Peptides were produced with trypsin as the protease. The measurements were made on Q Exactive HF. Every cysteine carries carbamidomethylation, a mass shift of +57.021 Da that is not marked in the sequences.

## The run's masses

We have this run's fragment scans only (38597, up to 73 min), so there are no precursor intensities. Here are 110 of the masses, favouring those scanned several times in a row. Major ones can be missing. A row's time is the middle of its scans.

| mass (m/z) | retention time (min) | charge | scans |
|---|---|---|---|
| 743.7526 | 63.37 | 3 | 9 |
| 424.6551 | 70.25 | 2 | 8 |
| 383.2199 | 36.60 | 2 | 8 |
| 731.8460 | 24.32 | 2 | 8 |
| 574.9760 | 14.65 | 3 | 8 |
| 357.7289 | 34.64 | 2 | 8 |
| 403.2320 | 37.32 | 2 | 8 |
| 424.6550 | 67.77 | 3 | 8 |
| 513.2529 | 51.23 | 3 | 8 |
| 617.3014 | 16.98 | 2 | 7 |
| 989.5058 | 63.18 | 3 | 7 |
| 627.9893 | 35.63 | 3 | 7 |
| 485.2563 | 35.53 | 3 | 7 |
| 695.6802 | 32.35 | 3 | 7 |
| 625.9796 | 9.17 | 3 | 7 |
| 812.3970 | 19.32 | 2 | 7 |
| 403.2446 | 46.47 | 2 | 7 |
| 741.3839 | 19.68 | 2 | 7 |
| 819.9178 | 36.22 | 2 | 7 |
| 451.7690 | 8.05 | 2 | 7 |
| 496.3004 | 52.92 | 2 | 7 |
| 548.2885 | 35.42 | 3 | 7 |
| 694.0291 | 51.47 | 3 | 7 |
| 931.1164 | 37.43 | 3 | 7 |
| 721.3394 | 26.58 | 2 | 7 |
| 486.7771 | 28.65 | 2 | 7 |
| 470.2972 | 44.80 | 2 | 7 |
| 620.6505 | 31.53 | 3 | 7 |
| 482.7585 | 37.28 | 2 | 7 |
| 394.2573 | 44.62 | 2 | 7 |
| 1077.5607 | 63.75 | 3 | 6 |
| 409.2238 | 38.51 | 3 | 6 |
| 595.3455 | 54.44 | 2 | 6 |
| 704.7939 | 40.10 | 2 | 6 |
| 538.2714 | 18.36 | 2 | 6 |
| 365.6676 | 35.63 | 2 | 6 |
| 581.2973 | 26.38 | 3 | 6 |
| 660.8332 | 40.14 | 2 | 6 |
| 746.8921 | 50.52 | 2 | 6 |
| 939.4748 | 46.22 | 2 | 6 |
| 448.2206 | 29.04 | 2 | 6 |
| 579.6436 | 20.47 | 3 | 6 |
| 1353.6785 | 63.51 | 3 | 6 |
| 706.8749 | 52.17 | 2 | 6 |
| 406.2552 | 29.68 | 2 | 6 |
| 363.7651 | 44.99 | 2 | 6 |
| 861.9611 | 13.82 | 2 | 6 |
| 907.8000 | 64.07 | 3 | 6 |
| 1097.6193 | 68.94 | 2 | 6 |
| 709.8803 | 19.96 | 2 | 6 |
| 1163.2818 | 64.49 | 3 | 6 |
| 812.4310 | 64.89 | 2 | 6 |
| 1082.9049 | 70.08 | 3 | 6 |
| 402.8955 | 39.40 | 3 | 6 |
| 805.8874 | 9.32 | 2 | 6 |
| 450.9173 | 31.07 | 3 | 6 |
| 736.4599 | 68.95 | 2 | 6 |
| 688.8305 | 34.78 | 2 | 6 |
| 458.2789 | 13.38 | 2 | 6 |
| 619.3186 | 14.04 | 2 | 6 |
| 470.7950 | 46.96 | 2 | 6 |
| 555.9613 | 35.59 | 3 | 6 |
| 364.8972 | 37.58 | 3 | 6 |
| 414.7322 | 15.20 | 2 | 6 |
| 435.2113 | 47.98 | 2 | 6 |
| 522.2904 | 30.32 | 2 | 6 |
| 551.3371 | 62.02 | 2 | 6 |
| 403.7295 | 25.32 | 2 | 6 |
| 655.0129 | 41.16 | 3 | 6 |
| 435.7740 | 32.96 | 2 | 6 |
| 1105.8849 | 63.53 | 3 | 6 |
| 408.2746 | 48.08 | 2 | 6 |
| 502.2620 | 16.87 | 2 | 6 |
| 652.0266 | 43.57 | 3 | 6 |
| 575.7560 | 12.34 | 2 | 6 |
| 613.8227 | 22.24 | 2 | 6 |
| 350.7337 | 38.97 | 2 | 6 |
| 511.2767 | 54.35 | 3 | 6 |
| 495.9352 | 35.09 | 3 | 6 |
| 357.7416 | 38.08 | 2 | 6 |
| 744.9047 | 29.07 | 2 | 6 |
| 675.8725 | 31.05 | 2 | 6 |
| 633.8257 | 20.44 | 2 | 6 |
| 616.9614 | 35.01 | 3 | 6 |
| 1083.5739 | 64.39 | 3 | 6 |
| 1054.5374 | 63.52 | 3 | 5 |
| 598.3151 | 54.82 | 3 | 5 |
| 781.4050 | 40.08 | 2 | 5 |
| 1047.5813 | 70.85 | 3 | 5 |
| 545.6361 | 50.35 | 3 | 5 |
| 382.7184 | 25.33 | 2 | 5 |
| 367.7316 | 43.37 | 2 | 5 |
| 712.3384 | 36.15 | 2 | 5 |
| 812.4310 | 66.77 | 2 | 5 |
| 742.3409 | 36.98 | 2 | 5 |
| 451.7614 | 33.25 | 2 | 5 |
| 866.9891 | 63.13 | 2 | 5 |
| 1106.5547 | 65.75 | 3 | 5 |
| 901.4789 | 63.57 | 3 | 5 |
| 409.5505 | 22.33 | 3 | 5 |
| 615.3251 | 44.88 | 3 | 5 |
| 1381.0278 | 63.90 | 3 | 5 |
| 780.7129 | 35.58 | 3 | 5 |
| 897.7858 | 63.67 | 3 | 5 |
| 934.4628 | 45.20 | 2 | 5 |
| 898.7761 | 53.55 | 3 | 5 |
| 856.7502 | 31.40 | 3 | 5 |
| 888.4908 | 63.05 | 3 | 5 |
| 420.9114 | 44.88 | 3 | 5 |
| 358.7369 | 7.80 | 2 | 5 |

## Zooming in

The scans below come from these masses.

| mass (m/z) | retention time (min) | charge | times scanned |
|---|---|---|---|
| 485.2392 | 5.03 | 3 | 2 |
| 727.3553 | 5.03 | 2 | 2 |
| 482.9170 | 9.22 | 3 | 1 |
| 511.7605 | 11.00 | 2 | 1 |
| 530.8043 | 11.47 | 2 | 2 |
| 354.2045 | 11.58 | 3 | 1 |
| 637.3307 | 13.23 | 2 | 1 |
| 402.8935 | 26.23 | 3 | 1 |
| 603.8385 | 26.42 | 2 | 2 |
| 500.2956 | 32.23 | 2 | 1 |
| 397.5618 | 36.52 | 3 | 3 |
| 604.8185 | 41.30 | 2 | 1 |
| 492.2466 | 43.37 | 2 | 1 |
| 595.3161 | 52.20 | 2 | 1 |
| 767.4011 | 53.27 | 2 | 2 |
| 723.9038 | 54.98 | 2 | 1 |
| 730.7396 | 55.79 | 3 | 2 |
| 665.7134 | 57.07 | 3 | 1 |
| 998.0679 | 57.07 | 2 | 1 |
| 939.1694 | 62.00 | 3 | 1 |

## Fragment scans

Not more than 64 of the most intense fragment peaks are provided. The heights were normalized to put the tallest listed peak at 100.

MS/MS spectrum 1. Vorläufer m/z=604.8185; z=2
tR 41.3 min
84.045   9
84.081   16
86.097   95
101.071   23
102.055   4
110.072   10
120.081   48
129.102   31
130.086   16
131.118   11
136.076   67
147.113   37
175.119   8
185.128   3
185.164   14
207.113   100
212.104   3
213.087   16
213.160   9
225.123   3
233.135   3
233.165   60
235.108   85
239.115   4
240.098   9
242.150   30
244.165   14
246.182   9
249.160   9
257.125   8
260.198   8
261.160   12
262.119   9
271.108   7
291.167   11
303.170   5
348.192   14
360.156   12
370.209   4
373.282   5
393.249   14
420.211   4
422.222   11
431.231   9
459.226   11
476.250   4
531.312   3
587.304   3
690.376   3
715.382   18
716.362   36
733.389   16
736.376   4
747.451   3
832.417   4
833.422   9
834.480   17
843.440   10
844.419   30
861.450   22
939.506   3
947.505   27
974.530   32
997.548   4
Rank 1: AYLQQPDFVK
Confidence in the match: very high
Close rivals: -
Assignments:
84.045   9 immonium Q-NH3
84.081   16 immonium K-NH3
86.097   95 immonium L/I
101.071   23 immonium Q
102.055   4 none
110.072   10 none
120.081   48 immonium F
129.102   31 y1-H2O
130.086   16 y1-NH3
131.118   11 none
136.076   67 immonium Y
147.113   37 y1
175.119   8 none
185.128   3 none
185.164   14 none
207.113   100 a2
212.104   3 none
213.087   16 int(PD)
213.160   9 none
225.123   3 none
233.135   3 none
233.165   60 none
235.108   85 b2
239.115   4 none
240.098   9 none
242.150   30 int(LQ)
244.165   14 none
246.182   9 y2
249.160   9 none
257.125   8 int(QQ)
260.198   8 none
261.160   12 none
262.119   9 none
271.108   7 none
291.167   11 none
303.170   5 y5++
348.192   14 b3
360.156   12 int(PDF)
370.209   4 int(LQQ)
373.282   5 none
393.249   14 y3
420.211   4 none
422.222   11 y7-H2O++
431.231   9 y7++
459.226   11 b4-NH3
476.250   4 b4
531.312   3 none
587.304   3 none
690.376   3 none
715.382   18 y6-H2O
716.362   36 y6-NH3
733.389   16 y6
736.376   4 none
747.451   3 none
832.417   4 none
833.422   9 none
834.480   17 none
843.440   10 y7-H2O
844.419   30 y7-NH3
861.450   22 y7
939.506   3 none
947.505   27 none
974.530   32 y8
997.548   4 none

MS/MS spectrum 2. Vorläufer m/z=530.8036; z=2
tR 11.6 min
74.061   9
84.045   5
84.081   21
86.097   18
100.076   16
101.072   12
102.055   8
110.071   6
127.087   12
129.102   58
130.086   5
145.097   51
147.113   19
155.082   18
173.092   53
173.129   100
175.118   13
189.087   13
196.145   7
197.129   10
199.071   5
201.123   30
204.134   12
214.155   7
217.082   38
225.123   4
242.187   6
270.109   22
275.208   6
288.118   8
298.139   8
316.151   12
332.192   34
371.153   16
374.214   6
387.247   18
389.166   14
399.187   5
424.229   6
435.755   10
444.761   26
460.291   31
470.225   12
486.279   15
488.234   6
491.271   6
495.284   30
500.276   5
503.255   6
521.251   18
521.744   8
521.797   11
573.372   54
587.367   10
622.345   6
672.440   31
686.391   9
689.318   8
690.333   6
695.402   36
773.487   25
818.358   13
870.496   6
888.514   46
Rank 1: ATDTVIKGAGK
Confidence in the match: very high
Close rivals: -
Assignments:
74.061   9 immonium T
84.045   5 none
84.081   21 immonium K-NH3
86.097   18 immonium L/I
100.076   16 none
101.072   12 none
102.055   8 none
110.071   6 none
127.087   12 none
129.102   58 y1-H2O
130.086   5 y1-NH3
145.097   51 a2
147.113   19 y1
155.082   18 b2-H2O
173.092   53 b2
173.129   100 int(TV-CO)
175.118   13 none
189.087   13 int(TD-CO)
196.145   7 none
197.129   10 none
199.071   5 int(TD-H2O)
201.123   30 int(TV)
204.134   12 y2
214.155   7 none
217.082   38 int(TD)
225.123   4 none
242.187   6 int(IK)
270.109   22 b3-H2O
275.208   6 none
288.118   8 b3
298.139   8 int(DTV-H2O)
316.151   12 int(DTV)
332.192   34 y4
371.153   16 b4-H2O
374.214   6 none
387.247   18 y8++
389.166   14 b4
399.187   5 none
424.229   6 none
435.755   10 y9-H2O++
444.761   26 y9++
460.291   31 y5
470.225   12 b5-H2O
486.279   15 y10-H2O++
488.234   6 b5
491.271   6 none
495.284   30 y10++
500.276   5 none
503.255   6 none
521.251   18 none
521.744   8 none
521.797   11 p-H2O++
573.372   54 y6
587.367   10 none
622.345   6 none
672.440   31 y7
686.391   9 none
689.318   8 none
690.333   6 none
695.402   36 none
773.487   25 y8
818.358   13 none
870.496   6 y9-H2O
888.514   46 y9

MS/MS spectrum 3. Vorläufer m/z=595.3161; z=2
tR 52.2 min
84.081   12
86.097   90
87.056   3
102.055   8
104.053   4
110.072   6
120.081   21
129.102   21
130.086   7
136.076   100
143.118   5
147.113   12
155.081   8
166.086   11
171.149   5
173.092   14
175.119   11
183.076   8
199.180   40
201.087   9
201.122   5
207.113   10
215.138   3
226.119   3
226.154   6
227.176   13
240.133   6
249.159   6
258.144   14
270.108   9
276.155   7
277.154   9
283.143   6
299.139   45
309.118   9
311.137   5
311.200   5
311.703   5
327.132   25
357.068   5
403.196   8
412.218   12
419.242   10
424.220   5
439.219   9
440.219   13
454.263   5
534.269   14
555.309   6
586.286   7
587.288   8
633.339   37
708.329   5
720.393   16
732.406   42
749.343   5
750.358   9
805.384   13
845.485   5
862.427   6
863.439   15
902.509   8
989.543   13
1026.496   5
Rank 1: EASGLVVDMIR
Confidence in the match: very high
Close rivals: -
Assignments:
84.081   12 none
86.097   90 immonium L/I
87.056   3 none
102.055   8 a1
104.053   4 immonium M
110.072   6 none
120.081   21 none
129.102   21 none
130.086   7 none
136.076   100 none
143.118   5 none
147.113   12 none
155.081   8 none
166.086   11 none
171.149   5 none
173.092   14 a2
175.119   11 y1
183.076   8 b2-H2O
199.180   40 none
201.087   9 b2
201.122   5 none
207.113   10 none
215.138   3 none
226.119   3 none
226.154   6 none
227.176   13 none
240.133   6 int(SGL-H2O)
249.159   6 none
258.144   14 int(SGL)
270.108   9 b3-H2O
276.155   7 none
277.154   9 none
283.143   6 none
299.139   45 none
309.118   9 none
311.137   5 none
311.200   5 none
311.703   5 none
327.132   25 b4-H2O
357.068   5 none
403.196   8 none
412.218   12 none
419.242   10 y3
424.220   5 none
439.219   9 none
440.219   13 none
454.263   5 none
534.269   14 y4
555.309   6 none
586.286   7 none
587.288   8 none
633.339   37 y5
708.329   5 none
720.393   16 none
732.406   42 y6
749.343   5 none
750.358   9 none
805.384   13 none
845.485   5 y7
862.427   6 none
863.439   15 none
902.509   8 y8
989.543   13 y9
1026.496   5 none

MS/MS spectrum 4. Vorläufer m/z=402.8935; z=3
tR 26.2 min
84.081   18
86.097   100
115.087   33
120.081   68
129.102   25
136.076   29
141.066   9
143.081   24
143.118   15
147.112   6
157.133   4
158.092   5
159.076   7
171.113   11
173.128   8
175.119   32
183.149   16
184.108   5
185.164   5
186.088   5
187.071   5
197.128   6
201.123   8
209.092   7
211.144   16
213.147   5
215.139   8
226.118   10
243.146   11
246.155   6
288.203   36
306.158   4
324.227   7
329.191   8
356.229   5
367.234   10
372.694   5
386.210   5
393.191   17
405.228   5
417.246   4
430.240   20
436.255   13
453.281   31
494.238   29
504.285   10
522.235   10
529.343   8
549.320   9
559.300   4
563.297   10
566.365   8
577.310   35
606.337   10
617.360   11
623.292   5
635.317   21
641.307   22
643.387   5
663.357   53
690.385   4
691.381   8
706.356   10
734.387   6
Rank 1: NKPIIFTM(+15.99)AR
Confidence in the match: low
Close rivals: NKPILFTM(+15.99)AR (low)
I/L variants: identical fragment masses.
Assignments, taking the likeliest candidate:
84.081   18 immonium K-NH3
86.097   100 immonium L/I
115.087   33 none
120.081   68 immonium F
129.102   25 none
136.076   29 none
141.066   9 none
143.081   24 none
143.118   15 none
147.112   6 none
157.133   4 none
158.092   5 y1-NH3
159.076   7 none
171.113   11 none
173.128   8 none
175.119   32 y1
183.149   16 none
184.108   5 none
185.164   5 none
186.088   5 none
187.071   5 none
197.128   6 none
201.123   8 none
209.092   7 none
211.144   16 none
213.147   5 none
215.139   8 none
226.118   10 b2-NH3
243.146   11 b2
246.155   6 y2
288.203   36 none
306.158   4 none
324.227   7 int(PII)
329.191   8 y3-CH4SO
356.229   5 none
367.234   10 none
372.694   5 none
386.210   5 none
393.191   17 y3
405.228   5 none
417.246   4 none
430.240   20 y4-CH4SO
436.255   13 b4-NH3
453.281   31 b4
494.238   29 y4
504.285   10 none
522.235   10 none
529.343   8 none
549.320   9 none
559.300   4 none
563.297   10 none
566.365   8 b5
577.310   35 y5-CH4SO
606.337   10 none
617.360   11 none
623.292   5 y5-H2O
635.317   21 none
641.307   22 y5
643.387   5 none
663.357   53 none
690.385   4 none
691.381   8 none
706.356   10 none
734.387   6 none

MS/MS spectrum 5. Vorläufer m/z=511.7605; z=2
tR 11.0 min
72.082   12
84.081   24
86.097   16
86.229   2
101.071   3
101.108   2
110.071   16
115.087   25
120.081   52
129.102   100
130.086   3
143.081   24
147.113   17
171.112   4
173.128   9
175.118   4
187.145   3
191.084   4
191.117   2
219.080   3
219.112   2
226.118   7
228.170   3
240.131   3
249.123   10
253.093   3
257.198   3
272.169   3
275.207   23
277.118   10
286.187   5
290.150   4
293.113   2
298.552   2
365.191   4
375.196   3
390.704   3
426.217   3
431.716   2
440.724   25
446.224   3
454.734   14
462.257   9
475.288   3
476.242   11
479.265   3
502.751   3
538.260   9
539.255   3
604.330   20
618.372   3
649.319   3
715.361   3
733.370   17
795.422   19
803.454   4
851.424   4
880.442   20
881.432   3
Rank 1: AAFEEAEKK
Confidence in the match: very high
Close rivals: -
Assignments:
72.082   12 none
84.081   24 immonium K-NH3
86.097   16 none
86.229   2 none
101.071   3 none
101.108   2 immonium K
110.071   16 none
115.087   25 a2
120.081   52 immonium F
129.102   100 y1-H2O
130.086   3 y1-NH3
143.081   24 b2
147.113   17 y1
171.112   4 none
173.128   9 none
175.118   4 none
187.145   3 none
191.084   4 none
191.117   2 int(AF-CO)
219.080   3 none
219.112   2 int(AF)
226.118   7 none
228.170   3 none
240.131   3 none
249.123   10 int(FE-CO)
253.093   3 none
257.198   3 y2-H2O
272.169   3 none
275.207   23 y2
277.118   10 int(FE)
286.187   5 none
290.150   4 b3
293.113   2 none
298.552   2 none
365.191   4 none
375.196   3 none
390.704   3 none
426.217   3 none
431.716   2 y7-H2O++
440.724   25 y7++
446.224   3 none
454.734   14 none
462.257   9 none
475.288   3 y4
476.242   11 y8++
479.265   3 none
502.751   3 p-H2O++
538.260   9 none
539.255   3 none
604.330   20 y5
618.372   3 none
649.319   3 none
715.361   3 y6-H2O
733.370   17 y6
795.422   19 none
803.454   4 none
851.424   4 none
880.442   20 y7
881.432   3 none

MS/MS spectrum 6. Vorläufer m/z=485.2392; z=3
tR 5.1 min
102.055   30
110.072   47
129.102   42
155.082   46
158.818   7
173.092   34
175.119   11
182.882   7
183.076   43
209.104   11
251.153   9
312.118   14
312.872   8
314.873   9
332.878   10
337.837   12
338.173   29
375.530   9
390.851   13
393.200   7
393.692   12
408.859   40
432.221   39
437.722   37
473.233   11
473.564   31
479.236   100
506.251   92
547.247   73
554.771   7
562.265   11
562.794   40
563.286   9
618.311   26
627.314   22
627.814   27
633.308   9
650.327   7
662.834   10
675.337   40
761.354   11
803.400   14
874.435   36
Rank 1: EAELHAQKDQER
Confidence in the match: very high
Close rivals: -
Assignments:
102.055   30 a1
110.072   47 immonium H
129.102   42 none
155.082   46 none
158.818   7 none
173.092   34 a2
175.119   11 y1
182.882   7 none
183.076   43 b2-H2O
209.104   11 int(HA)
251.153   9 none
312.118   14 b3-H2O
312.872   8 none
314.873   9 none
332.878   10 none
337.837   12 none
338.173   29 y5++
375.530   9 y9+++
390.851   13 none
393.200   7 y6-H2O++
393.692   12 y6-NH3++
408.859   40 none
432.221   39 y3
437.722   37 y7++
473.233   11 none
473.564   31 none
479.236   100 p-H2O+++
506.251   92 y8++
547.247   73 y4
554.771   7 none
562.265   11 b5-H2O
562.794   40 y9++
563.286   9 none
618.311   26 y10-H2O++
627.314   22 y10++
627.814   27 y10++ isotope
633.308   9 none
650.327   7 none
662.834   10 y11++
675.337   40 y5
761.354   11 b7-H2O
803.400   14 y6
874.435   36 y7

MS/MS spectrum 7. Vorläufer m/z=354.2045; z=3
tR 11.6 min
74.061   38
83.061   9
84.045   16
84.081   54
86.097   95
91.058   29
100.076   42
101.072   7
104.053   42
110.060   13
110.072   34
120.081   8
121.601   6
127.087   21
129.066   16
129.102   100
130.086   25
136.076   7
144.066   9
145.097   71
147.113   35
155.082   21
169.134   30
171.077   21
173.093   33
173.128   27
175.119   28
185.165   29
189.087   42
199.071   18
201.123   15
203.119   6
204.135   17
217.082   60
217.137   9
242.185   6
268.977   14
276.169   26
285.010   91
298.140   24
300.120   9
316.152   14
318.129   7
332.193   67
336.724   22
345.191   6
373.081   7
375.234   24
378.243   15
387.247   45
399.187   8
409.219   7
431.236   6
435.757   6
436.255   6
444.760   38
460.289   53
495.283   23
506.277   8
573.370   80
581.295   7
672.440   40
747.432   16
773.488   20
Same neutral mass as scan 2, in a different charge state and at about the same time. Recurring here: that scan's y4, y5, y6, y7, y8, y8++, y9++ and y10++.
Rank 1: ATDTVIKGAGK
Confidence in the match: very high
Close rivals: -
Assignments:
74.061   38 y1++
83.061   9 none
84.045   16 none
84.081   54 immonium K-NH3
86.097   95 immonium L/I
91.058   29 none
100.076   42 none
101.072   7 int(GA-CO)
104.053   42 none
110.060   13 none
110.072   34 none
120.081   8 none
121.601   6 none
127.087   21 none
129.066   16 int(GA)
129.102   100 y1-H2O
130.086   25 y1-NH3
136.076   7 none
144.066   9 none
145.097   71 a2
147.113   35 y1
155.082   21 b2-H2O
169.134   30 none
171.077   21 none
173.093   33 b2
173.128   27 int(TV-CO)
175.119   28 none
185.165   29 none
189.087   42 int(TD-CO)
199.071   18 int(TD-H2O)
201.123   15 int(TV)
203.119   6 none
204.135   17 y2
217.082   60 int(TD)
217.137   9 none
242.185   6 int(IK)
268.977   14 none
276.169   26 none
285.010   91 none
298.140   24 int(DTV-H2O)
300.120   9 int(TDT-H2O)
316.152   14 int(DTV)
318.129   7 int(TDT)
332.193   67 y4
336.724   22 y7++
345.191   6 none
373.081   7 none
375.234   24 none
378.243   15 y8-H2O++
387.247   45 y8++
399.187   8 none
409.219   7 none
431.236   6 none
435.757   6 y9-H2O++
436.255   6 y9-NH3++
444.760   38 y9++
460.289   53 y5
495.283   23 y10++
506.277   8 none
573.370   80 y6
581.295   7 none
672.440   40 y7
747.432   16 none
773.488   20 y8

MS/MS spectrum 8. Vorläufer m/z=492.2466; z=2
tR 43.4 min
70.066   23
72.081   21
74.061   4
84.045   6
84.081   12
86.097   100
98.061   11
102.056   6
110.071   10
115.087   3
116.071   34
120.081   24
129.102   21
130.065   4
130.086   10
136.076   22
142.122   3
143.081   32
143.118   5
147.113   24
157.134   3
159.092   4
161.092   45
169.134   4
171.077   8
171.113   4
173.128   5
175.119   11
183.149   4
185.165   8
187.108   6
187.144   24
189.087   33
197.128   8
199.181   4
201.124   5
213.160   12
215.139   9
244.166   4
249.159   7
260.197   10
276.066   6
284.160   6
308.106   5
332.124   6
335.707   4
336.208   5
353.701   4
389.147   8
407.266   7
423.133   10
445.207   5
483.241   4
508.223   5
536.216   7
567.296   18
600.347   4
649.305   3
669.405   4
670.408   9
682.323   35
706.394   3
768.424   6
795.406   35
Rank 1: STLDCFIK
Confidence in the match: high
Close rivals: -
Assignments:
70.066   23 none
72.081   21 none
74.061   4 immonium T
84.045   6 none
84.081   12 immonium K-NH3
86.097   100 immonium L/I
98.061   11 none
102.056   6 none
110.071   10 none
115.087   3 none
116.071   34 none
120.081   24 immonium F
129.102   21 y1-H2O
130.065   4 none
130.086   10 y1-NH3
136.076   22 none
142.122   3 none
143.081   32 none
143.118   5 none
147.113   24 y1
157.134   3 none
159.092   4 none
161.092   45 a2
169.134   4 none
171.077   8 b2-H2O
171.113   4 none
173.128   5 none
175.119   11 none
183.149   4 none
185.165   8 none
187.108   6 none
187.144   24 int(TL-CO)
189.087   33 b2
197.128   8 int(TL-H2O)
199.181   4 none
201.124   5 none
213.160   12 none
215.139   9 int(TL)
244.166   4 none
249.159   7 none
260.197   10 y2
276.066   6 int(DC)
284.160   6 b3-H2O
308.106   5 int(CF)
332.124   6 none
335.707   4 none
336.208   5 none
353.701   4 none
389.147   8 int(LDC)
407.266   7 y3
423.133   10 int(DCF)
445.207   5 none
483.241   4 p-H2O++
508.223   5 none
536.216   7 int(LDCF)
567.296   18 y4
600.347   4 none
649.305   3 none
669.405   4 none
670.408   9 none
682.323   35 y5
706.394   3 none
768.424   6 none
795.406   35 y6

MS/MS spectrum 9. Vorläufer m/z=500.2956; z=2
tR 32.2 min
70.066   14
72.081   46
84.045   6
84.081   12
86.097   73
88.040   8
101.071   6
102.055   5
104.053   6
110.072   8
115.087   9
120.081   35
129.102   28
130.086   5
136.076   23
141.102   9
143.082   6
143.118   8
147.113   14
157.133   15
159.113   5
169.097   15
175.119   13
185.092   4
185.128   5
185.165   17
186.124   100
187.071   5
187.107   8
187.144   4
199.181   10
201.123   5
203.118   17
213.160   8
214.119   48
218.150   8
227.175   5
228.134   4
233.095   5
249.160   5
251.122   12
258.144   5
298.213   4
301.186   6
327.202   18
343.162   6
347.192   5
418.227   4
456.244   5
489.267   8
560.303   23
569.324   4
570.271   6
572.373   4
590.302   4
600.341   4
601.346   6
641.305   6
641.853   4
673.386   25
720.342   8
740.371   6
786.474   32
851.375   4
Rank 1: NVIIAAAEAK
Confidence in the match: very high
Close rivals: -
Assignments:
70.066   14 none
72.081   46 immonium V
84.045   6 immonium E-H2O
84.081   12 immonium K-NH3
86.097   73 immonium L/I
88.040   8 none
101.071   6 none
102.055   5 immonium E
104.053   6 none
110.072   8 none
115.087   9 int(AA-CO)
120.081   35 none
129.102   28 y1-H2O
130.086   5 y1-NH3
136.076   23 none
141.102   9 none
143.082   6 int(AA)
143.118   8 none
147.113   14 y1
157.133   15 int(IA-CO)
159.113   5 none
169.097   15 none
175.119   13 none
185.092   4 none
185.128   5 int(IA)
185.165   17 int(VI-CO)
186.124   100 a2
187.071   5 none
187.107   8 none
187.144   4 none
199.181   10 int(II-CO)
201.123   5 y2-NH3
203.118   17 none
213.160   8 int(VI)
214.119   48 b2
218.150   8 y2
227.175   5 int(II)
228.134   4 none
233.095   5 none
249.160   5 none
251.122   12 none
258.144   5 none
298.213   4 int(IIA)
301.186   6 none
327.202   18 b3
343.162   6 int(AAAE)
347.192   5 y3
418.227   4 y4
456.244   5 none
489.267   8 y5
560.303   23 y6
569.324   4 none
570.271   6 none
572.373   4 none
590.302   4 none
600.341   4 none
601.346   6 none
641.305   6 none
641.853   4 none
673.386   25 y7
720.342   8 none
740.371   6 none
786.474   32 y8
851.375   4 none

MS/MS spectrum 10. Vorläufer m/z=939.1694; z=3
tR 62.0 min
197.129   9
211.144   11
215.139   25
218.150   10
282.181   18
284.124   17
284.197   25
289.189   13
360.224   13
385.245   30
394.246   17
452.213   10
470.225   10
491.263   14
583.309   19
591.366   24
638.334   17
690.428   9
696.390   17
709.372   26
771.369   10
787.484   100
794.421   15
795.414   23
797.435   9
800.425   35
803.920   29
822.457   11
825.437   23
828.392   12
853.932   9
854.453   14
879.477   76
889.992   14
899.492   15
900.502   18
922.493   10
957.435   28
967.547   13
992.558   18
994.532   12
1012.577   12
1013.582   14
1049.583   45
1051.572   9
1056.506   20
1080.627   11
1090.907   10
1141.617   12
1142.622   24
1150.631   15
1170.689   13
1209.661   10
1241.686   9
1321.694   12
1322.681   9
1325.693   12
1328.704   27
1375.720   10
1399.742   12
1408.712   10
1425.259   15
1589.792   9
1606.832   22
Rank 1: GLITPGESVLIEPTSGNTGIGLAFMAAAK
Confidence in the match: very high
Close rivals: -
Assignments:
197.129   9 none
211.144   11 none
215.139   25 none
218.150   10 y2
282.181   18 none
284.124   17 int(PGE)
284.197   25 b3
289.189   13 y3
360.224   13 y4
385.245   30 b4
394.246   17 none
452.213   10 none
470.225   10 int(PGESV)
491.263   14 y5
583.309   19 int(PGESVL)
591.366   24 none
638.334   17 y6
690.428   9 none
696.390   17 none
709.372   26 y7
771.369   10 none
787.484   100 none
794.421   15 none
795.414   23 y17-NH3++
797.435   9 none
800.425   35 none
803.920   29 y17++
822.457   11 y8
825.437   23 none
828.392   12 none
853.932   9 none
854.453   14 b9
879.477   76 y9
889.992   14 none
899.492   15 none
900.502   18 none
922.493   10 none
957.435   28 none
967.547   13 b10
992.558   18 y10
994.532   12 none
1012.577   12 none
1013.582   14 none
1049.583   45 y11
1051.572   9 none
1056.506   20 none
1080.627   11 b11
1090.907   10 none
1141.617   12 none
1142.622   24 none
1150.631   15 y12
1170.689   13 none
1209.661   10 b12
1241.686   9 none
1321.694   12 y14
1322.681   9 none
1325.693   12 none
1328.704   27 none
1375.720   10 none
1399.742   12 none
1408.712   10 y15
1425.259   15 none
1589.792   9 y17-NH3
1606.832   22 y17

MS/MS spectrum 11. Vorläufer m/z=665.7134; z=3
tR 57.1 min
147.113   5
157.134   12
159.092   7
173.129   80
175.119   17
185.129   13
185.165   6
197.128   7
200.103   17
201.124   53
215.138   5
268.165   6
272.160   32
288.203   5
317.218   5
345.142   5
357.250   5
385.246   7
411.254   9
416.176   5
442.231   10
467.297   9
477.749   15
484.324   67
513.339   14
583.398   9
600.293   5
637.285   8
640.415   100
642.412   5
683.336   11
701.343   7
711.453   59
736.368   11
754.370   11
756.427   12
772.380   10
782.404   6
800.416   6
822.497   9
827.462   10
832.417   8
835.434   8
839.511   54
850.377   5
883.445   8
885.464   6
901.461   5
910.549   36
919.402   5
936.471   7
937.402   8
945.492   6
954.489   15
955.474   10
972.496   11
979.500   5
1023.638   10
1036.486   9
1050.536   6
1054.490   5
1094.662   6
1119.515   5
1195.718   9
Rank 1: TVAITDQATALAQAGVPVIR
Confidence in the match: very high
Close rivals: -
Assignments:
147.113   5 none
157.134   12 int(AI-CO)
159.092   7 none
173.129   80 a2
175.119   17 y1
185.129   13 int(AI)
185.165   6 none
197.128   7 int(VP)
200.103   17 int(QA)
201.124   53 b2
215.138   5 int(IT)
268.165   6 none
272.160   32 b3
288.203   5 y2
317.218   5 none
345.142   5 int(TDQ)
357.250   5 a4
385.246   7 b4
411.254   9 none
416.176   5 int(TDQA)
442.231   10 none
467.297   9 y4-NH3
477.749   15 none
484.324   67 y4
513.339   14 none
583.398   9 y5
600.293   5 none
637.285   8 none
640.415   100 y6
642.412   5 none
683.336   11 none
701.343   7 none
711.453   59 y7
736.368   11 none
754.370   11 none
756.427   12 none
772.380   10 none
782.404   6 b8-H2O
800.416   6 b8
822.497   9 none
827.462   10 none
832.417   8 none
835.434   8 none
839.511   54 y8
850.377   5 none
883.445   8 b9-H2O
885.464   6 none
901.461   5 b9
910.549   36 y9
919.402   5 none
936.471   7 none
937.402   8 none
945.492   6 none
954.489   15 b10-H2O
955.474   10 b10-NH3
972.496   11 b10
979.500   5 none
1023.638   10 y10
1036.486   9 none
1050.536   6 none
1054.490   5 none
1094.662   6 y11
1119.515   5 none
1195.718   9 y12
Likely also present: HGEIEAVVIATGVHSFFGK, 3+, precursor 666.69. Ions: 147.113 [y1] | 736.368 [b7] | 835.434 [b8] | 979.500 [y9] | 1050.536 [y10]

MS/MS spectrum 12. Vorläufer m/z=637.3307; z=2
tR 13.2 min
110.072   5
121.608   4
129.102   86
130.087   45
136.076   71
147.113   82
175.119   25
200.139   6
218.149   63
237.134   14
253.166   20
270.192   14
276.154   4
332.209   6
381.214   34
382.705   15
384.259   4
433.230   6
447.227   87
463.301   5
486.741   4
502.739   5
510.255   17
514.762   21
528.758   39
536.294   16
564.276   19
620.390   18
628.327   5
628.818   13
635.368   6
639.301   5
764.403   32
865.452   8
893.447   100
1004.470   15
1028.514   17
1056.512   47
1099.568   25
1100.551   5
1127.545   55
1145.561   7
Rank 1: no confident match

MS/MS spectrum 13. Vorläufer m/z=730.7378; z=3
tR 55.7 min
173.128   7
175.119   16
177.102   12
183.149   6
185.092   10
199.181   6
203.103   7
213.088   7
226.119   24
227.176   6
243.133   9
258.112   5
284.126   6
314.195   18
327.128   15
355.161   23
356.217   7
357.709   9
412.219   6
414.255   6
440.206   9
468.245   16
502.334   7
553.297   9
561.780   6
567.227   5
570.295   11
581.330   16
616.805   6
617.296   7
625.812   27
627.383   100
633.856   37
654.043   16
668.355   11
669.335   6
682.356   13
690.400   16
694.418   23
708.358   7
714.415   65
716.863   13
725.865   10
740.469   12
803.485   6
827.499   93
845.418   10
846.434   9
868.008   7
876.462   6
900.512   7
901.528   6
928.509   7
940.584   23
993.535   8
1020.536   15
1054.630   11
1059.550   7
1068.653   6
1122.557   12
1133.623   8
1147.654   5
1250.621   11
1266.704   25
Rank 1: GFIKRDEFEQLSLPILER
Confidence in the match: high
Close rivals: -
Assignments:
173.128   7 none
175.119   16 y1
177.102   12 a2
183.149   6 none
185.092   10 none
199.181   6 int(IL-CO)
203.103   7 none
213.088   7 none
226.119   24 none
227.176   6 int(IL)
243.133   9 int(LE)
258.112   5 none
284.126   6 none
314.195   18 y5++
327.128   15 none
355.161   23 none
356.217   7 int(ILE)
357.709   9 none
412.219   6 none
414.255   6 y7++
440.206   9 none
468.245   16 none
502.334   7 none
553.297   9 none
561.780   6 b9++
567.227   5 none
570.295   11 none
581.330   16 none
616.805   6 b10-H2O++
617.296   7 b10-NH3++
625.812   27 b10++
627.383   100 y5
633.856   37 none
654.043   16 none
668.355   11 none
669.335   6 none
682.356   13 b11++
690.400   16 none
694.418   23 none
708.358   7 none
714.415   65 none
716.863   13 b12-H2O++
725.865   10 b12++
740.469   12 y6
803.485   6 none
827.499   93 y7
845.418   10 none
846.434   9 b7
868.008   7 none
876.462   6 none
900.512   7 none
901.528   6 none
928.509   7 y15-NH3++
940.584   23 y8
993.535   8 none
1020.536   15 none
1054.630   11 none
1059.550   7 none
1068.653   6 y9
1122.557   12 b9
1133.623   8 none
1147.654   5 none
1250.621   11 b10
1266.704   25 none

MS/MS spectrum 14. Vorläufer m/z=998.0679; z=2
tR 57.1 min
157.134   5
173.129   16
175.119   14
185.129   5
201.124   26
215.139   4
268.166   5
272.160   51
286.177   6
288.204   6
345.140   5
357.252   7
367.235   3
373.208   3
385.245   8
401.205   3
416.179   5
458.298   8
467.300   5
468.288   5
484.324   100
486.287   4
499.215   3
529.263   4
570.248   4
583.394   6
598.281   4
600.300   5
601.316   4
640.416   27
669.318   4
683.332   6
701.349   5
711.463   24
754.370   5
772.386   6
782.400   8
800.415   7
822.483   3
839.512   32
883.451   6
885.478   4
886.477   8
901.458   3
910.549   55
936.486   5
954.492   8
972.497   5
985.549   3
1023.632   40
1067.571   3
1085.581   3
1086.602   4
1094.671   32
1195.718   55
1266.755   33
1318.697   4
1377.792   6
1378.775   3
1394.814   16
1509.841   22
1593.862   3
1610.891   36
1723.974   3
The same neutral mass as scan 11, at another charge and at about the same time. Shared peaks include that scan's y4, y5, y6, y8, y9, y10, y11 and y12.
Rank 1: TVAITDQATALAQAGVPVIR
Confidence in the match: very high
Close rivals: -
Assignments:
157.134   5 int(AI-CO)
173.129   16 a2
175.119   14 y1
185.129   5 int(AI)
201.124   26 b2
215.139   4 int(IT)
268.166   5 int(AIT-H2O)
272.160   51 b3
286.177   6 int(AIT)
288.204   6 y2
345.140   5 int(TDQ)
357.252   7 a4
367.235   3 b4-H2O
373.208   3 none
385.245   8 b4
401.205   3 int(AITD)
416.179   5 int(TDQA)
458.298   8 none
467.300   5 y4-NH3
468.288   5 none
484.324   100 y4
486.287   4 none
499.215   3 none
529.263   4 none
570.248   4 none
583.394   6 y5
598.281   4 none
600.300   5 none
601.316   4 b6
640.416   27 y6
669.318   4 none
683.332   6 none
701.349   5 none
711.463   24 none
754.370   5 none
772.386   6 none
782.400   8 b8-H2O
800.415   7 b8
822.483   3 y8-NH3
839.512   32 y8
883.451   6 b9-H2O
885.478   4 none
886.477   8 none
901.458   3 b9
910.549   55 y9
936.486   5 none
954.492   8 b10-H2O
972.497   5 b10
985.549   3 none
1023.632   40 y10
1067.571   3 b11-H2O
1085.581   3 b11
1086.602   4 none
1094.671   32 y11
1195.718   55 y12
1266.755   33 y13
1318.697   4 none
1377.792   6 y14-NH3
1378.775   3 none
1394.814   16 y14
1509.841   22 y15
1593.862   3 y16-NH3
1610.891   36 y16
1723.974   3 y17

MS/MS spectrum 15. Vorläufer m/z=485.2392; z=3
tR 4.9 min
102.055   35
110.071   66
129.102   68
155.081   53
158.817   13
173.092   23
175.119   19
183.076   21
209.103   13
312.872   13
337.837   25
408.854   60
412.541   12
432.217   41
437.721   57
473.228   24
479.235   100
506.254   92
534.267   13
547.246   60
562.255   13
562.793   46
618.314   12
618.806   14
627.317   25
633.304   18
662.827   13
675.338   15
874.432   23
Same precursor as scan 6 and at about the same time. The peaks in common include scan 6's y4, y5, y7, y7++, y8++, y9++, y10++ and y11++.
Rank 1: EAELHAQKDQER
Confidence in the match: very high
Close rivals: -
Assignments:
102.055   35 a1
110.071   66 immonium H
129.102   68 none
155.081   53 none
158.817   13 none
173.092   23 a2
175.119   19 y1
183.076   21 b2-H2O
209.103   13 int(HA)
312.872   13 none
337.837   25 none
408.854   60 none
412.541   12 none
432.217   41 y3
437.721   57 y7++
473.228   24 none
479.235   100 p-H2O+++
506.254   92 y8++
534.267   13 none
547.246   60 y4
562.255   13 b5-H2O
562.793   46 y9++
618.314   12 y10-H2O++
618.806   14 y10-NH3++
627.317   25 y10++
633.304   18 b6-H2O
662.827   13 y11++
675.338   15 y5
874.432   23 y7

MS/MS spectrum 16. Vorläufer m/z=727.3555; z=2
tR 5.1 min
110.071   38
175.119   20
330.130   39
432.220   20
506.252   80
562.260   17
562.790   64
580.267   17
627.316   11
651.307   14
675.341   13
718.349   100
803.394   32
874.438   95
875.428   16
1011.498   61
Same neutral mass as scan 6, in a different charge state and at about the same time. The peaks in common include scan 6's y1, y3, y5, y6, y7, y8++, y9++ and y10++.
Rank 1: EAELHAQKDQER
Confidence in the match: very high
Close rivals: -
Assignments:
110.071   38 immonium H
175.119   20 y1
330.130   39 b3
432.220   20 y3
506.252   80 y8++
562.260   17 b5-H2O
562.790   64 y9++
580.267   17 b5
627.316   11 y10++
651.307   14 b6
675.341   13 y5
718.349   100 p-H2O++
803.394   32 y6
874.438   95 y7
875.428   16 none
1011.498   61 y8

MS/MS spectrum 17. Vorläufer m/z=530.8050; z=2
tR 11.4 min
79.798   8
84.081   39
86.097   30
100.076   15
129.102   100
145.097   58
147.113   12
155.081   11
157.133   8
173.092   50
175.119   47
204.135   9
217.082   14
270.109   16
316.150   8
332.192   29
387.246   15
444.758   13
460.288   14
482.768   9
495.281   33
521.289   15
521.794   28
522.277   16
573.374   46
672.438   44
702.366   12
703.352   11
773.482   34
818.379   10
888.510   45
Same precursor as scan 2 and at about the same time. The peaks in common include that scan's y5, y6, y7, y8, y8++, y9, y9++ and y10++.
Rank 1: ATDTVIKGAGK
Confidence in the match: very high
Close rivals: -
Assignments:
79.798   8 none
84.081   39 immonium K-NH3
86.097   30 immonium L/I
100.076   15 none
129.102   100 y1-H2O
145.097   58 a2
147.113   12 y1
155.081   11 b2-H2O
157.133   8 none
173.092   50 b2
175.119   47 none
204.135   9 y2
217.082   14 int(TD)
270.109   16 b3-H2O
316.150   8 int(DTV)
332.192   29 y4
387.246   15 y8++
444.758   13 y9++
460.288   14 y5
482.768   9 none
495.281   33 y10++
521.289   15 none
521.794   28 p-H2O++
522.277   16 none
573.374   46 y6
672.438   44 y7
702.366   12 none
703.352   11 none
773.482   34 y8
818.379   10 none
888.510   45 y9

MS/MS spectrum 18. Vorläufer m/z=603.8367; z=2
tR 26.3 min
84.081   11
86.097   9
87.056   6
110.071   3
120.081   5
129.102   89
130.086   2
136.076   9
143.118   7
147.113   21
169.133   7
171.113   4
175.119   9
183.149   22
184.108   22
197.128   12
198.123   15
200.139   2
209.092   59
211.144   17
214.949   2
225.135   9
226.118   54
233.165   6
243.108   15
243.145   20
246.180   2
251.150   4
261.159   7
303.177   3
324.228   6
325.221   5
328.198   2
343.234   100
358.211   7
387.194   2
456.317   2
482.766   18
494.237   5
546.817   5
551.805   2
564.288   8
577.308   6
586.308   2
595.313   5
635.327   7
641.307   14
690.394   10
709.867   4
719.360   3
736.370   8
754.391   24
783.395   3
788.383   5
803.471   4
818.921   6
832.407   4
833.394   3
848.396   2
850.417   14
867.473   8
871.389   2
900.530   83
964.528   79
Rank 1: NKPIIFTM(+15.99)AR
Confidence in the match: low
Close rivals: NKPILFTM(+15.99)AR (low)
I/L variants: identical fragment masses.
Assignments, taking the likeliest candidate:
84.081   11 immonium K-NH3
86.097   9 immonium L/I
87.056   6 a1
110.071   3 none
120.081   5 immonium F
129.102   89 none
130.086   2 none
136.076   9 none
143.118   7 none
147.113   21 none
169.133   7 none
171.113   4 none
175.119   9 y1
183.149   22 none
184.108   22 none
197.128   12 none
198.123   15 none
200.139   2 none
209.092   59 none
211.144   17 none
214.949   2 none
225.135   9 b2-H2O
226.118   54 b2-NH3
233.165   6 none
243.108   15 none
243.145   20 b2
246.180   2 none
251.150   4 none
261.159   7 none
303.177   3 none
324.228   6 int(PII)
325.221   5 none
328.198   2 none
343.234   100 none
358.211   7 none
387.194   2 none
456.317   2 none
482.766   18 y8++
494.237   5 y4
546.817   5 y9++
551.805   2 none
564.288   8 none
577.308   6 y5-CH4SO
586.308   2 none
595.313   5 none
635.327   7 none
641.307   14 y5
690.394   10 y6-CH4SO
709.867   4 none
719.360   3 none
736.370   8 none
754.391   24 y6
783.395   3 none
788.383   5 none
803.471   4 y7-CH4SO
818.921   6 none
832.407   4 none
833.394   3 none
848.396   2 none
850.417   14 none
867.473   8 y7
871.389   2 none
900.530   83 y8-CH4SO
964.528   79 y8

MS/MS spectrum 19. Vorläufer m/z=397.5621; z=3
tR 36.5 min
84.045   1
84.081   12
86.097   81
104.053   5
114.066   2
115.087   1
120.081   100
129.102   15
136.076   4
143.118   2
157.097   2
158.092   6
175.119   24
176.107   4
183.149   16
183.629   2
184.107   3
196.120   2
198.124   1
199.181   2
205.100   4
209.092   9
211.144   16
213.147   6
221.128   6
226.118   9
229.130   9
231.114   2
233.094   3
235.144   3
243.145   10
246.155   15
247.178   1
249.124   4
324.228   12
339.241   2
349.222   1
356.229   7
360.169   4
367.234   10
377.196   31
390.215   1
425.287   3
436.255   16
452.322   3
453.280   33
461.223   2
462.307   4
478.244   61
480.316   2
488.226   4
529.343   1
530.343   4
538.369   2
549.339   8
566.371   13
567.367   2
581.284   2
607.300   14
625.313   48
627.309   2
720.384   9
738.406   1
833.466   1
Rank 1: NKPIIFTMAR
Confidence in the match: low
Close rivals: NKPILFTMAR (low)
I/L variants: identical fragment masses.
Assignments, taking the likeliest candidate:
84.045   1 none
84.081   12 immonium K-NH3
86.097   81 immonium L/I
104.053   5 immonium M
114.066   2 none
115.087   1 none
120.081   100 immonium F
129.102   15 none
136.076   4 none
143.118   2 none
157.097   2 none
158.092   6 y1-NH3
175.119   24 y1
176.107   4 none
183.149   16 int(PI-CO)
183.629   2 none
184.107   3 none
196.120   2 none
198.124   1 none
199.181   2 none
205.100   4 int(TM-CO)
209.092   9 none
211.144   16 int(PI)
213.147   6 none
221.128   6 int(FT-CO)
226.118   9 b2-NH3
229.130   9 y2-NH3
231.114   2 y4-NH3++
233.094   3 int(TM)
235.144   3 none
243.145   10 b2
246.155   15 y2
247.178   1 none
249.124   4 int(FT)
324.228   12 int(PII)
339.241   2 int(KPI)
349.222   1 none
356.229   7 none
360.169   4 y3-NH3
367.234   10 none
377.196   31 y3
390.215   1 none
425.287   3 a4
436.255   16 b4-NH3
452.322   3 int(KPII)
453.280   33 b4
461.223   2 y4-NH3
462.307   4 none
478.244   61 y4
480.316   2 none
488.226   4 none
529.343   1 none
530.343   4 none
538.369   2 a5
549.339   8 b5-NH3
566.371   13 b5
567.367   2 none
581.284   2 none
607.300   14 y5-H2O
625.313   48 y5
627.309   2 none
720.384   9 y6-H2O
738.406   1 y6
833.466   1 y7-H2O

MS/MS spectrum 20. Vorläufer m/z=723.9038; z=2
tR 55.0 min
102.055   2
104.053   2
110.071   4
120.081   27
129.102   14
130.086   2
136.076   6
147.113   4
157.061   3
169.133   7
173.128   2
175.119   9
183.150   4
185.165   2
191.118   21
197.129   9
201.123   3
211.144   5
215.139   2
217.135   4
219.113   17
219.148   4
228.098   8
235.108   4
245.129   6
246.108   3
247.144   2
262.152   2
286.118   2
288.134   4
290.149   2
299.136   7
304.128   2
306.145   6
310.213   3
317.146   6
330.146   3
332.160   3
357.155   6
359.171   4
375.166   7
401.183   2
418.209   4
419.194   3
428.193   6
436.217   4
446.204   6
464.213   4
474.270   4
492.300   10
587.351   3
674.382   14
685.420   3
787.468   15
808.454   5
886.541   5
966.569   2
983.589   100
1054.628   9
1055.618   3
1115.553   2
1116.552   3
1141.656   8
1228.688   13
Rank 1: no peptide assigned

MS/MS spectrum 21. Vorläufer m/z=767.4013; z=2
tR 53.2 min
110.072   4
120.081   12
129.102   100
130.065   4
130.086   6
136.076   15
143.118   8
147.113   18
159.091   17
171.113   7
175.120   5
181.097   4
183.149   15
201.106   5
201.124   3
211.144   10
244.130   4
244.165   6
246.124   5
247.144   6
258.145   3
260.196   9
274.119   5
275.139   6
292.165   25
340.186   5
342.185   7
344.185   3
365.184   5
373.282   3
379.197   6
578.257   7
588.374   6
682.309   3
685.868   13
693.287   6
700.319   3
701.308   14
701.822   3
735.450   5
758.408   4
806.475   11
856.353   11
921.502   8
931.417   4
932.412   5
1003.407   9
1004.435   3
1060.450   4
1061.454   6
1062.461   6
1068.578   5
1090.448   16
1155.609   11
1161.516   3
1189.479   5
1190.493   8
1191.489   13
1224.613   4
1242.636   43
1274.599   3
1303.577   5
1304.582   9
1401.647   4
Rank 1: YKSSFDAFSQILK
Confidence in the match: very high
Close rivals: -
Assignments:
110.072   4 none
120.081   12 immonium F
129.102   100 y1-H2O
130.065   4 none
130.086   6 y1-NH3
136.076   15 immonium Y
143.118   8 none
147.113   18 y1
159.091   17 none
171.113   7 none
175.120   5 none
181.097   4 none
183.149   15 none
201.106   5 none
201.124   3 none
211.144   10 none
244.130   4 none
244.165   6 none
246.124   5 none
247.144   6 none
258.145   3 none
260.196   9 y2
274.119   5 none
275.139   6 b2-NH3
292.165   25 b2
340.186   5 none
342.185   7 none
344.185   3 none
365.184   5 none
373.282   3 y3
379.197   6 b3
578.257   7 none
588.374   6 y5
682.309   3 none
685.868   13 y12++
693.287   6 none
700.319   3 none
701.308   14 none
701.822   3 none
735.450   5 none
758.408   4 none
806.475   11 y7
856.353   11 none
921.502   8 y8
931.417   4 none
932.412   5 none
1003.407   9 none
1004.435   3 none
1060.450   4 none
1061.454   6 none
1062.461   6 none
1068.578   5 y9
1090.448   16 none
1155.609   11 y10
1161.516   3 b10
1189.479   5 none
1190.493   8 none
1191.489   13 none
1224.613   4 y11-H2O
1242.636   43 y11
1274.599   3 b11
1303.577   5 none
1304.582   9 none
1401.647   4 none

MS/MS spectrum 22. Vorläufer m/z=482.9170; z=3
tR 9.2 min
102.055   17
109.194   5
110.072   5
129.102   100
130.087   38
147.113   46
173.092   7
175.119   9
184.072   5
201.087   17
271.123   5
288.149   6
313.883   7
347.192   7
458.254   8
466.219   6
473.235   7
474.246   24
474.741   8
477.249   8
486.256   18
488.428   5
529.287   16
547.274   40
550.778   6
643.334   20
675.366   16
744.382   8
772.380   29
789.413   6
Rank 1: MRVAANEKAEAEK
Confidence in the match: very high
Close rivals: -
Assignments:
102.055   17 immonium E
109.194   5 none
110.072   5 none
129.102   100 y1-H2O
130.087   38 y1-NH3
147.113   46 y1
173.092   7 int(AE-CO)
175.119   9 none
184.072   5 none
201.087   17 int(AE)
271.123   5 b2-NH3
288.149   6 b2
313.883   7 none
347.192   7 y3
458.254   8 b4
466.219   6 none
473.235   7 none
474.246   24 none
474.741   8 none
477.249   8 none
486.256   18 b9++
488.428   5 none
529.287   16 b5
547.274   40 y5
550.778   6 b10++
643.334   20 b6
675.366   16 y6
744.382   8 a7
772.380   29 b7
789.413   6 none

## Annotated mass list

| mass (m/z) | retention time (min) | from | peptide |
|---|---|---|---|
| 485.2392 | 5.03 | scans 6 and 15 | EAELHAQKDQER |
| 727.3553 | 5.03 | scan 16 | EAELHAQKDQER |
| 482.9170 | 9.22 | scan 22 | MRVAANEKAEAEK |
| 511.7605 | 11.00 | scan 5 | AAFEEAEKK |
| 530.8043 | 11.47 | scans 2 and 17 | ATDTVIKGAGK |
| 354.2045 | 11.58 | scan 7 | ATDTVIKGAGK |
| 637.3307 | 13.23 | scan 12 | no label |
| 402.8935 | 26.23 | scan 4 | NKPIIFTM(+15.99)AR (I or L uncertain) |
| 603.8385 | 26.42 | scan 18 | NKPIIFTM(+15.99)AR (I or L uncertain) |
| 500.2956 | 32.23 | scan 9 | NVIIAAAEAK |
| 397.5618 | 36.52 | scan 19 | NKPIIFTMAR (I or L uncertain) |
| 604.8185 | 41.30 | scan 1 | AYLQQPDFVK |
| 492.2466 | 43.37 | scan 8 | STLDCFIK |
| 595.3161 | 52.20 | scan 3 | EASGLVVDMIR |
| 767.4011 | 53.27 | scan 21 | YKSSFDAFSQILK |
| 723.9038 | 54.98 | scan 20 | no label |
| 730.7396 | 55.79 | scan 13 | GFIKRDEFEQLSLPILER |
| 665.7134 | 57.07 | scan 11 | TVAITDQATALAQAGVPVIR |
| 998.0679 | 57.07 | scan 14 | TVAITDQATALAQAGVPVIR |
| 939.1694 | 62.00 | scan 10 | GLITPGESVLIEPTSGNTGIGLAFMAAAK |